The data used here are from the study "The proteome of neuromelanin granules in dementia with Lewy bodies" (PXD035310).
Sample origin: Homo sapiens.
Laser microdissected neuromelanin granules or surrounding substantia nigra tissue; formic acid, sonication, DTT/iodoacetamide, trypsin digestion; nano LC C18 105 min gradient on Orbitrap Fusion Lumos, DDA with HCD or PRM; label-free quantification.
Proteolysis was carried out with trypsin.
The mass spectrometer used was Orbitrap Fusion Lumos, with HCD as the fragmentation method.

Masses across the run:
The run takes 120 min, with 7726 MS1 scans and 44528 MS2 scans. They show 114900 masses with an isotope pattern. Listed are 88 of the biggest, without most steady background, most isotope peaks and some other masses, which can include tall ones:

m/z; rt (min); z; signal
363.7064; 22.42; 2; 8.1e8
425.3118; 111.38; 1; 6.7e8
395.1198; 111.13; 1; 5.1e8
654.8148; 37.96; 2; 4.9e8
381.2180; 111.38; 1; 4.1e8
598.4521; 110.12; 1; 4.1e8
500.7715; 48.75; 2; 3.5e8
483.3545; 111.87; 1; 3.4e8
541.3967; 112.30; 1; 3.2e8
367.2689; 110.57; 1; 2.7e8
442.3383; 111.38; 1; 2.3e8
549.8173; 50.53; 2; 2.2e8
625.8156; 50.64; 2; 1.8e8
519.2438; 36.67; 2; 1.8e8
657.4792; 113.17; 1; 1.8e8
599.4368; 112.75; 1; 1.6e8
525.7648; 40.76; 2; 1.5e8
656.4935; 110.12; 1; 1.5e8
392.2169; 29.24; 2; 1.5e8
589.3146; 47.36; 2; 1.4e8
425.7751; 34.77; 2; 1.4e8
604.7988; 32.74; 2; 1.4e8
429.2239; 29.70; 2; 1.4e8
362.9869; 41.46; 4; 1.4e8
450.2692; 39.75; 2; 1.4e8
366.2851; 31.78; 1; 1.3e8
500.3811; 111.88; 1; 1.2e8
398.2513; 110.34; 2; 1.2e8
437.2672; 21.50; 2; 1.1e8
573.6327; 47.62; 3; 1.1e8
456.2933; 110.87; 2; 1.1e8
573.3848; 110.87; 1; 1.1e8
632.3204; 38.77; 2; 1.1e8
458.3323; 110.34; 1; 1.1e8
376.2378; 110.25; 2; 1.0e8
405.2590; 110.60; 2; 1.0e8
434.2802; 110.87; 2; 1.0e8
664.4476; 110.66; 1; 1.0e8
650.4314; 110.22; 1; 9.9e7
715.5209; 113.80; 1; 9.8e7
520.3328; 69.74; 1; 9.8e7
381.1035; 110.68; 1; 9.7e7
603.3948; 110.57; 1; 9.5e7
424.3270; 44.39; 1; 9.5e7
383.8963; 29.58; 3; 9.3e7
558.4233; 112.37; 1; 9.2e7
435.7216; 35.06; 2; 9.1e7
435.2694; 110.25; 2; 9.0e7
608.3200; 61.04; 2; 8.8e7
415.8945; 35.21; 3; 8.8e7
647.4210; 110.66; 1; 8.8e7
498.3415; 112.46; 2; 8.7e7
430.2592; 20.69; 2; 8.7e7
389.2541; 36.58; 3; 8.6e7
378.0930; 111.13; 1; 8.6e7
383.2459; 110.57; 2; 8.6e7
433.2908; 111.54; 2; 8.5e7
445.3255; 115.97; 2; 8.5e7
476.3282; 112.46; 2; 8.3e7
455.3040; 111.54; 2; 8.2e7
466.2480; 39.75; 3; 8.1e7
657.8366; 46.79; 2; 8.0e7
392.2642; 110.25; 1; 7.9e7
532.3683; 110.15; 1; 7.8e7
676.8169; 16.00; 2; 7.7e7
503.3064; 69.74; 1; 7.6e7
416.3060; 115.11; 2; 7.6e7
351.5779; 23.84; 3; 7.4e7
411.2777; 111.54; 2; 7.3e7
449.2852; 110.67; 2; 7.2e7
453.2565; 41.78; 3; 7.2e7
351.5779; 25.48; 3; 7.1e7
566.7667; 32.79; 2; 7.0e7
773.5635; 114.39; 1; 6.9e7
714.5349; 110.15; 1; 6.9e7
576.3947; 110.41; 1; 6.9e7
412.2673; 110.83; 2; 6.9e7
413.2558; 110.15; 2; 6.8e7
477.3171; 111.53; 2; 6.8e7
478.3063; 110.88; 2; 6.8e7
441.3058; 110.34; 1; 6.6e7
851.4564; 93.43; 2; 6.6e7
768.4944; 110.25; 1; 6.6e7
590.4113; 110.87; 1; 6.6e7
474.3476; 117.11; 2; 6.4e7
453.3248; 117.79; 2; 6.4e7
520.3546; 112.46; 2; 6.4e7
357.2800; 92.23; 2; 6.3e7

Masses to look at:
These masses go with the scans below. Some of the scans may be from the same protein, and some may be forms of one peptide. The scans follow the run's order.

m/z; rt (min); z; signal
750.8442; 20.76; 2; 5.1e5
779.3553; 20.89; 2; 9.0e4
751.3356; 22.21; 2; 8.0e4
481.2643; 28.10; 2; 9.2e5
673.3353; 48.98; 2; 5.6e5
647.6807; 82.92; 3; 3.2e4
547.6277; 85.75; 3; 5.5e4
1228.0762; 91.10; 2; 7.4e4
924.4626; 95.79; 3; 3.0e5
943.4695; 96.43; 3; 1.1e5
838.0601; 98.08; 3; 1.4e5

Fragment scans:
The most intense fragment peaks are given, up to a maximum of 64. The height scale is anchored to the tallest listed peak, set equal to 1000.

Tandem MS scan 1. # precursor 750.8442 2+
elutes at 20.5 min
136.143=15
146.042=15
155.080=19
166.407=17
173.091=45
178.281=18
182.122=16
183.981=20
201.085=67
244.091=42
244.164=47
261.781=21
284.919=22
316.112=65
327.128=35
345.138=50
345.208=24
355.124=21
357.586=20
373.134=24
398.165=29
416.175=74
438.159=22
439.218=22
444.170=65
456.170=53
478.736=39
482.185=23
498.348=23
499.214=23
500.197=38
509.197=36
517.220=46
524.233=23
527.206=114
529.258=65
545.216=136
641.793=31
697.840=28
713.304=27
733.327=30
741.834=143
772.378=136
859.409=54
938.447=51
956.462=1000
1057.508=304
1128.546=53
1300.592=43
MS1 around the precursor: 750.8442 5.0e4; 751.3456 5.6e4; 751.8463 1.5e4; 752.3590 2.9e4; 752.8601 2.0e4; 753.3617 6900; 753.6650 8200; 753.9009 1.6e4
Proposed sequence: AEDGATPSPSNETPK
Posterior probability: 0.99
Protein: Myristoylated alanine-rich C-kinase substrate (MARCKS, P29966)
Identified fragments: 244.164 is y2, 345.208 is y3, 772.378 is y7, 859.409 is y8, 956.462 is y9, 478.736 is y9²⁺, 1057.508 is y10, 529.258 is y10²⁺, 1128.546 is y11, 1300.592 is y13, 201.085 is b2, 316.112 is b3, 373.134 is b4, 444.170 is b5, 545.216 is b6, 938.447 is y9-H2O, 641.793 is y13-H2O²⁺, 355.124 is b4-H2O, 527.206 is b6-H2O, 173.091 is a2, 345.138 is a4, 416.175 is a5, 517.220 is a6, 741.834 is precursor-H2O²⁺, 244.091 is int NE

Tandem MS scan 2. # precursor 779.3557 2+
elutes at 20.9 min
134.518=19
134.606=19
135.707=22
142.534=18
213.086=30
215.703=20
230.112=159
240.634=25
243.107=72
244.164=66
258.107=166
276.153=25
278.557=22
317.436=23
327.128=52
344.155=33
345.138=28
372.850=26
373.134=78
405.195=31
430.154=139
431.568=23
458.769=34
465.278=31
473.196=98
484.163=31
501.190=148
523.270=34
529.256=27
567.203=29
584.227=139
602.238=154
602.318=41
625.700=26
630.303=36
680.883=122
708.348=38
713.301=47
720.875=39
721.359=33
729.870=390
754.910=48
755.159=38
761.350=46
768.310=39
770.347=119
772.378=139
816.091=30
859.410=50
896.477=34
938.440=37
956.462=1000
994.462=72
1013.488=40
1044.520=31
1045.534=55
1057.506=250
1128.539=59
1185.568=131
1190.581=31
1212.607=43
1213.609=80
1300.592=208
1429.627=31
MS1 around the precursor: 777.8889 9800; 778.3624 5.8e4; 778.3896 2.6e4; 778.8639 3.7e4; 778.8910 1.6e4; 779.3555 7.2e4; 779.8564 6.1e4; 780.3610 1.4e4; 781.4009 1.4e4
Compared with scan 1, this peptide measures about 57.02 Da heavier. Recurring here: that scan's y2, y7, y8, y9, y10, y10²⁺, y11 and y13. Moved by the same mass: that scan's b2 to 258.107, b3 to 373.134, b4 to 430.154, b5 to 501.190, b6 to 602.238.
Proposed sequence: [Carbamidomethyl]-AEDGATPSPSNETPK
Posterior probability: 0.80
Lower-ranked matches: none of these, 0.20
Protein: Myristoylated alanine-rich C-kinase substrate (MARCKS, P29966), if the peptide is right
Identified fragments: 244.164 is y2, 772.378 is y7, 859.410 is y8, 956.462 is y9, 1057.506 is y10, 529.256 is y10²⁺, 1128.539 is y11, 1185.568 is y12, 1300.592 is y13, 1429.627 is y14, 258.107 is b2, 373.134 is b3, 430.154 is b4, 501.190 is b5, 602.238 is b6, 584.227 is b6-H2O, 768.310 is b8-H2O, 230.112 is a2, 345.138 is a3, 473.196 is a5, 770.347 is precursor-H2O²⁺

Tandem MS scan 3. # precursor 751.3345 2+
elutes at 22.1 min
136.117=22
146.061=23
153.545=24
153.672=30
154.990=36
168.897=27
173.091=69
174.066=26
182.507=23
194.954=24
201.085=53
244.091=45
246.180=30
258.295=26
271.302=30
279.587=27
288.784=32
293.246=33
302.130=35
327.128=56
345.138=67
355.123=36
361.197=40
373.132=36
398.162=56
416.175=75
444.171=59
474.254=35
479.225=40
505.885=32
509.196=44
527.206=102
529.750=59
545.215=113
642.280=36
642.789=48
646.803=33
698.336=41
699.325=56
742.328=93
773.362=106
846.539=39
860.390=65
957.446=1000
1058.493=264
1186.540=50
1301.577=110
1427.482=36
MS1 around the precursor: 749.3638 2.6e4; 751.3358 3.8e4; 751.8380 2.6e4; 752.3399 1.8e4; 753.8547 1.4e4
Compared with scan 1, this peptide measures about 0.98 Da heavier. Shared peaks include scan 1's b2, b4, b5 and b6. Moved by the same mass, divided by the ion's charge: that scan's y7 to 773.362, y8 to 860.390, y9 to 957.446, y9²⁺ to 479.225, y10 to 1058.493.
Proposed sequence: AEDGATPSPSN[Deamidated]ETPK
Posterior probability: 0.95
Protein: Myristoylated alanine-rich C-kinase substrate (MARCKS, P29966)
Identified fragments: 474.254 is y4, 773.362 is y7, 860.390 is y8, 957.446 is y9, 479.225 is y9²⁺, 1058.493 is y10, 529.750 is y10²⁺, 1186.540 is y12, 1301.577 is y13, 201.085 is b2, 373.132 is b4, 444.171 is b5, 545.215 is b6, 355.123 is b4-H2O, 527.206 is b6-H2O, 173.091 is a2, 345.138 is a4, 416.175 is a5, 742.328 is precursor-H2O²⁺, 244.091 is int DGA

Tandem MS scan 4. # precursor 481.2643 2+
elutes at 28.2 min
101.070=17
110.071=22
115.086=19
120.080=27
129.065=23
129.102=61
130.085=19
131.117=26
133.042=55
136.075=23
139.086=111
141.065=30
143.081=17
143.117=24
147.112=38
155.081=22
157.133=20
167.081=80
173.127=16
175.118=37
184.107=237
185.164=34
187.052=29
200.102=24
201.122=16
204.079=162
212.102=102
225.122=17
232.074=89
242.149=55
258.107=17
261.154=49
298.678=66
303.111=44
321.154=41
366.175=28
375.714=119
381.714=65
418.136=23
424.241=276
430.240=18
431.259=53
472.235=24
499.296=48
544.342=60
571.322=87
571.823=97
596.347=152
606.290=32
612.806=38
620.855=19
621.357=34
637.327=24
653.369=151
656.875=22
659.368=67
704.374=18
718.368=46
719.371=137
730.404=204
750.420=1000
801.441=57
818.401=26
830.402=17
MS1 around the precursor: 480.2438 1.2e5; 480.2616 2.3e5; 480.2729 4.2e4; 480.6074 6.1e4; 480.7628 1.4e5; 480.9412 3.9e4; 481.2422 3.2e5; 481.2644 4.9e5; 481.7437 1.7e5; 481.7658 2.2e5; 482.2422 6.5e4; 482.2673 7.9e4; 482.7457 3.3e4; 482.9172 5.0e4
Proposed sequence: [Carbamidomethyl]-GPPGPPGGLR
Posterior probability: 0.85
Lower-ranked matches: none of these, 0.15
Protein: Contactin-1 (CNTN1, Q12860)
Identified fragments: 175.118 is y1, 499.296 is y5, 596.347 is y6, 298.678 is y6²⁺, 653.369 is y7, 750.420 is y8, 375.714 is y8²⁺, 424.241 is y9²⁺, 212.102 is b2, 366.175 is b4, 184.107 is a2, 155.081 is int PG

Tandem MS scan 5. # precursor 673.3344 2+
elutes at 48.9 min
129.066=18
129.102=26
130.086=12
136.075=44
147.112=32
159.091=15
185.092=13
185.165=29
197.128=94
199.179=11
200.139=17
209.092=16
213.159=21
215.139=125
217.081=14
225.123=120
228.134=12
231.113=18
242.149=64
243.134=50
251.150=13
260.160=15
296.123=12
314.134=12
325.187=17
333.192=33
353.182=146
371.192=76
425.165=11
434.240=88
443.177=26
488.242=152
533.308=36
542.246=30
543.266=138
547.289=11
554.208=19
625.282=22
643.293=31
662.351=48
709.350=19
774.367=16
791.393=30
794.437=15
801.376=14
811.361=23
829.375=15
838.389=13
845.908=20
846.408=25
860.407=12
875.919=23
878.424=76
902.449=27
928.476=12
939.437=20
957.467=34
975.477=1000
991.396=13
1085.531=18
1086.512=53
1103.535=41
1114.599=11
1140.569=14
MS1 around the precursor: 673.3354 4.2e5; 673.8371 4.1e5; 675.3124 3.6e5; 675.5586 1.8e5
Proposed sequence: ELQPSEEVTWK
Posterior probability: 0.99
Protein: NADH dehydrogenase [ubiquinone] 1 beta subcomplex subunit 1 (NDUFB1, O75438)
Identified fragments: 147.112 is y1, 333.192 is y2, 434.240 is y3, 533.308 is y4, 662.351 is y5, 791.393 is y6, 878.424 is y7, 975.477 is y8, 488.242 is y8²⁺, 1103.535 is y9, 243.134 is b2, 371.192 is b3, 129.102 is y1-H2O, 130.086 is y1-NH3, 774.367 is y6-NH3, 860.407 is y7-H2O, 957.467 is y8-H2O, 1085.531 is y9-H2O, 1086.512 is y9-NH3, 543.266 is y9-H2O²⁺, 225.123 is b2-H2O, 353.182 is b3-H2O, 215.139 is a2, 185.092 is int PS, 217.081 is int SE, 242.149 is int LQ, 296.123 is int PSE-H2O, 314.134 is int PSE, 443.177 is int PSEE, 542.246 is int PSEEV, 643.293 is int PSEEVT, 159.091 is imm. W

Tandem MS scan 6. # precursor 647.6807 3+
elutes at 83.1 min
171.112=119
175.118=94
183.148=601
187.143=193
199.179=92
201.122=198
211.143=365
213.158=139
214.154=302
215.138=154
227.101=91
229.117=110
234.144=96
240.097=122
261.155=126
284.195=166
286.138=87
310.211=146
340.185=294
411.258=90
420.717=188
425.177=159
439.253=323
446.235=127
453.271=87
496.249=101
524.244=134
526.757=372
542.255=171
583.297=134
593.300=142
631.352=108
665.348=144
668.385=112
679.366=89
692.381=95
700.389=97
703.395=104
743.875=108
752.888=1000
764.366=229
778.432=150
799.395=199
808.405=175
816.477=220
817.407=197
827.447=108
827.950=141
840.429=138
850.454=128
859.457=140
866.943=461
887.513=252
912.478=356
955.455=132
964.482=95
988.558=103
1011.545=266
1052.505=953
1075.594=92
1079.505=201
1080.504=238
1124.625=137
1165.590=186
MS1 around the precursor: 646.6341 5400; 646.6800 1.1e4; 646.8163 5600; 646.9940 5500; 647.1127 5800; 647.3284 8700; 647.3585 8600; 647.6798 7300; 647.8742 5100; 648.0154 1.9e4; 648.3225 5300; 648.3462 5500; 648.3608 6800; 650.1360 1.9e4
Proposed sequence: EQGQVPLNSTALQDIISK
Posterior probability: 0.90
Protein: Dystonin (DST, Q03001)
Identified fragments: 234.144 is y2, 703.395 is y6, 816.477 is y7, 887.513 is y8, 988.558 is y9, 1075.594 is y10, 700.389 is y13²⁺, 542.255 is b5, 240.097 is b2-H2O, 425.177 is b4-H2O, 524.244 is b5-H2O

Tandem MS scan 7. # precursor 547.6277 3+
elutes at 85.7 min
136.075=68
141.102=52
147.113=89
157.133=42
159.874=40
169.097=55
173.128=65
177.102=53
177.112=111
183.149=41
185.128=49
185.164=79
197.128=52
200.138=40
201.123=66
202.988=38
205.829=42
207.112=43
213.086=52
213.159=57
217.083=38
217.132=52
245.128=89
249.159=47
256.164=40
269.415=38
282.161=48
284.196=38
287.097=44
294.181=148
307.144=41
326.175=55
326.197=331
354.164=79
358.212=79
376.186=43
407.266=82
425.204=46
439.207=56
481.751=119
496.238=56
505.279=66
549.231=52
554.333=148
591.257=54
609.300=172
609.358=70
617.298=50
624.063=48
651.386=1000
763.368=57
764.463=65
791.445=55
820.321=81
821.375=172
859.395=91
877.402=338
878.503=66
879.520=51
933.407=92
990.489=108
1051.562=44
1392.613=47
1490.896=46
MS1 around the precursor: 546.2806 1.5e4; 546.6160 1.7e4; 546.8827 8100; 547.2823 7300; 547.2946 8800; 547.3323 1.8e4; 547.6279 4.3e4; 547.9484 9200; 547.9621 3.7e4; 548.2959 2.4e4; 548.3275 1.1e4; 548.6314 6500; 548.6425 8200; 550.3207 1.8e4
Proposed sequence: VKDTFN[Deamidated]GNLPFLFK
Posterior probability: 0.85
Lower-ranked matches: none of these, 0.15
Protein: Mannose-6-phosphate isomerase (MPI, P34949)
Identified fragments: 147.113 is y1, 294.181 is y2, 407.266 is y3, 554.333 is y4, 651.386 is y5, 326.197 is y5²⁺, 764.463 is y6, 763.368 is b7, 877.402 is b8, 439.207 is b8²⁺, 990.489 is b9, 859.395 is b8-H2O, 609.300 is b11-NH3²⁺, 217.083 is int DT, 217.132 is int PF-CO, 245.128 is int PF, 287.097 is int N[Deamidated]GN, 358.212 is int LPF, 505.279 is int PFLF

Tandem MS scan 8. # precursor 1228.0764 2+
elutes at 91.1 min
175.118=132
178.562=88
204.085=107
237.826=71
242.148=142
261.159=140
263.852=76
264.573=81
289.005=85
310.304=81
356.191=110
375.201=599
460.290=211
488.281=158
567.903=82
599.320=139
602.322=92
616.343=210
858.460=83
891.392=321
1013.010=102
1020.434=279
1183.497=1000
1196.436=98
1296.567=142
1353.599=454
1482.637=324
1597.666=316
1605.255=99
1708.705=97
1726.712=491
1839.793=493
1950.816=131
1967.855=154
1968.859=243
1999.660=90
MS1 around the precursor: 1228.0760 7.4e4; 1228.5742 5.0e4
Proposed sequence: IFNIQLEDEGIYEC[Carbamidomethyl]EAENIR
Posterior probability: 0.99
Protein: Contactin-1 (CNTN1, Q12860)
Identified fragments: 175.118 is y1, 602.322 is y5, 891.392 is y7, 1020.434 is y8, 1183.497 is y9, 1296.567 is y10, 1353.599 is y11, 1482.637 is y12, 1597.666 is y13, 1726.712 is y14, 1839.793 is y15, 1967.855 is y16, 261.159 is b2, 375.201 is b3, 488.281 is b4, 616.343 is b5, 858.460 is b7, 1708.705 is y14-H2O, 1950.816 is y16-NH3, 599.320 is b5-NH3, 460.290 is a4, 242.148 is int IQ, 356.191 is int NIQ, 1968.859 is y16 M+1

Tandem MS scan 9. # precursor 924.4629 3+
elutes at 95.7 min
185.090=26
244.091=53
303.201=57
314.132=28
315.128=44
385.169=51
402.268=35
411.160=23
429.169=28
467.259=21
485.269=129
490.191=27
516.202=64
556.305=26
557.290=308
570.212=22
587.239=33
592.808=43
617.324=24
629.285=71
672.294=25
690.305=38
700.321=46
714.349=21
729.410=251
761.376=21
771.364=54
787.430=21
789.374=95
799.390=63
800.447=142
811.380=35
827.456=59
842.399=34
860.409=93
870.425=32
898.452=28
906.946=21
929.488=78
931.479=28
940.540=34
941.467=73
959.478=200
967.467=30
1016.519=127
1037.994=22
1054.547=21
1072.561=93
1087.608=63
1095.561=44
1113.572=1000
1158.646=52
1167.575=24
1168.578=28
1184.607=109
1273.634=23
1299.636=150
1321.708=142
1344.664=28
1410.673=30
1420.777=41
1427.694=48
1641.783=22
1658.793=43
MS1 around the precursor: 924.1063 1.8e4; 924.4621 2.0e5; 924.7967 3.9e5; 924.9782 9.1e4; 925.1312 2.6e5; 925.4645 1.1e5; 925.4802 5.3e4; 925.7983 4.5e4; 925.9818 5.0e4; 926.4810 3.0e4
Proposed sequence: GDGPYSLVAVINSAQDAPSEAPTEVGVK
Posterior probability: 0.99
Protein: Contactin-1 (CNTN1, Q12860)
Identified fragments: 303.201 is y3, 402.268 is y4, 729.410 is y7, 800.447 is y8, 929.488 is y9, 1016.519 is y10, 1113.572 is y11, 557.290 is y11²⁺, 1184.607 is y12, 592.808 is y12²⁺, 1299.636 is y13, 1427.694 is y14, 714.349 is y14²⁺, 906.946 is y18²⁺, 490.191 is b5, 690.305 is b7, 789.374 is b8, 860.409 is b9, 959.478 is b10, 1072.561 is b11, 1273.634 is b13, 1344.664 is b14, 1658.793 is b17, 1095.561 is y11-H2O, 1167.575 is y12-NH3, 1410.673 is y14-NH3, 672.294 is b7-H2O, 771.364 is b8-H2O, 842.399 is b9-H2O, 941.467 is b10-H2O, 1054.547 is b11-H2O, 761.376 is a8, 931.479 is a10, 185.090 is int PS, 244.091 is int QD, 314.132 is int PSE, 315.128 is int AQD, 385.169 is int APSE, 1168.578 is y12-NH3 M+1

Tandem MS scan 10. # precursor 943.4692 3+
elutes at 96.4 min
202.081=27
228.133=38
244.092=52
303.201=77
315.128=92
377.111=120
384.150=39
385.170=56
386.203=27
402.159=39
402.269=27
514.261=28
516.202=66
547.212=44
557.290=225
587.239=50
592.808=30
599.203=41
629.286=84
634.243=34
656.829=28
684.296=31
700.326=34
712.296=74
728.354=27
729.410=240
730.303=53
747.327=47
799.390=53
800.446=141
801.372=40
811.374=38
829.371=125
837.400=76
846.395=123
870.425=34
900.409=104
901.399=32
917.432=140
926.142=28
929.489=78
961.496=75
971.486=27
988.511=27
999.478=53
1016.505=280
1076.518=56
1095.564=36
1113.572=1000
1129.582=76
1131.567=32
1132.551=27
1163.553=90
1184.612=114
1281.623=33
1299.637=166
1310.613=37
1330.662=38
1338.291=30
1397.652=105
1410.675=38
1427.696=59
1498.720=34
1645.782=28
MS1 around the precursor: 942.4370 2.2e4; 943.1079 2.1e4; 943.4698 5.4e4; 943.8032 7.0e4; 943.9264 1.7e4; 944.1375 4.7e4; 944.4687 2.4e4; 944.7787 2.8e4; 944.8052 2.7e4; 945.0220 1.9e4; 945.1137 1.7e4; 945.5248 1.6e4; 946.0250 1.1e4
Compared with scan 9, the neutral mass is about 57.02 Da heavier. Shared peaks include that scan's y8, y9, y11, y11²⁺, y12, y12²⁺, y13 and y14. Shifted by that mass: that scan's b5 to 547.212, b7 to 747.327, b8 to 846.395, b9 to 917.432, b10 to 1016.505.
Proposed sequence: [Carbamidomethyl]-GDGPYSLVAVINSAQDAPSEAPTEVGVK
Posterior probability: 0.65
Lower-ranked matches: none of these, 0.35
Protein: Contactin-1 (CNTN1, Q12860), if the peptide is right
Identified fragments: 303.201 is y3, 402.269 is y4, 729.410 is y7, 800.446 is y8, 929.489 is y9, 1113.572 is y11, 557.290 is y11²⁺, 1184.612 is y12, 592.808 is y12²⁺, 1299.637 is y13, 1427.696 is y14, 1498.720 is y15, 384.150 is b4, 547.212 is b5, 634.243 is b6, 747.327 is b7, 846.395 is b8, 917.432 is b9, 1016.505 is b10, 1129.582 is b11, 1330.662 is b13, 1095.564 is y11-H2O, 1281.623 is y13-H2O, 1410.675 is y14-NH3, 202.081 is a2, 988.511 is a10, 228.133 is int IN, 244.092 is int QD, 315.128 is int AQD, 385.170 is int APSE, 386.203 is int INSA, 402.159 is int SAQD

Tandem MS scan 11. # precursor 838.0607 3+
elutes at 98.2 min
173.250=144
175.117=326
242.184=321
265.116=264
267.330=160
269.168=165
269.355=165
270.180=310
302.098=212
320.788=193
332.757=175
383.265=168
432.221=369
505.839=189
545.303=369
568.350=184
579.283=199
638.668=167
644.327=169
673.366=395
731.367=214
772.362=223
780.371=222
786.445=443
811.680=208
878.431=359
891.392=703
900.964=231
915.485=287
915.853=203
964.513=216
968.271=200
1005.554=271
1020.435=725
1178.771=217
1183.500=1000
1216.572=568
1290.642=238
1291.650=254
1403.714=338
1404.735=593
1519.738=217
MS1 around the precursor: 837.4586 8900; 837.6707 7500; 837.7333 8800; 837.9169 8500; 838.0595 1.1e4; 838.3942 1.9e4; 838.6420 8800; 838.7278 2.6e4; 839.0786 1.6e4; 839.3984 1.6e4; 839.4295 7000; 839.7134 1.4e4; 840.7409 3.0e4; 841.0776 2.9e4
Compared with scan 8, this peptide measures about 57.02 Da heavier. Recurring here: that scan's y1, y7, y8 and y9. Moved by the same mass: that scan's b3 to 432.221, b4 to 545.303, b5 to 673.366, b7 to 915.485.
Proposed sequence: [Carbamidomethyl]-IFNIQLEDEGIYEC[Carbamidomethyl]EAENIR
Posterior probability: 0.75
Lower-ranked matches: none of these, 0.25
Protein: Contactin-1 (CNTN1, Q12860), if the peptide is right
Identified fragments: 175.117 is y1, 731.367 is y6, 891.392 is y7, 1020.435 is y8, 1183.500 is y9, 432.221 is b3, 545.303 is b4, 673.366 is b5, 786.445 is b6, 915.485 is b7, 1216.572 is b10, 302.098 is int DEG

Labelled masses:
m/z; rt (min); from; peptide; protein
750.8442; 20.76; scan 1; AEDGATPSPSNETPK; MARCKS
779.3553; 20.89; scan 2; [Carbamidomethyl]-AEDGATPSPSNETPK (uncertain); MARCKS, if the peptide is right
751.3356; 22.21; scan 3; AEDGATPSPSN[Deamidated]ETPK; MARCKS
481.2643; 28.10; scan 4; [Carbamidomethyl]-GPPGPPGGLR; CNTN1
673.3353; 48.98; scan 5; ELQPSEEVTWK; NDUFB1
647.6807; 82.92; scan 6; EQGQVPLNSTALQDIISK; DST
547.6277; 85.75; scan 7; VKDTFN[Deamidated]GNLPFLFK; MPI
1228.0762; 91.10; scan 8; IFNIQLEDEGIYEC[Carbamidomethyl]EAENIR; CNTN1
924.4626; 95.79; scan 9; GDGPYSLVAVINSAQDAPSEAPTEVGVK; CNTN1
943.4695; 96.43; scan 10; [Carbamidomethyl]-GDGPYSLVAVINSAQDAPSEAPTEVGVK (uncertain); CNTN1, if the peptide is right
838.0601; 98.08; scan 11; [Carbamidomethyl]-IFNIQLEDEGIYEC[Carbamidomethyl]EAENIR (uncertain); CNTN1, if the peptide is right

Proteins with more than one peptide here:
- Scans 4, 8 and 9: 3 peptides of Contactin-1 (CNTN1, Q12860). These scans cover residues 297-316, 602-611 and 791-818 of its 1018 residues. Scans 10 and 11 may belong here too.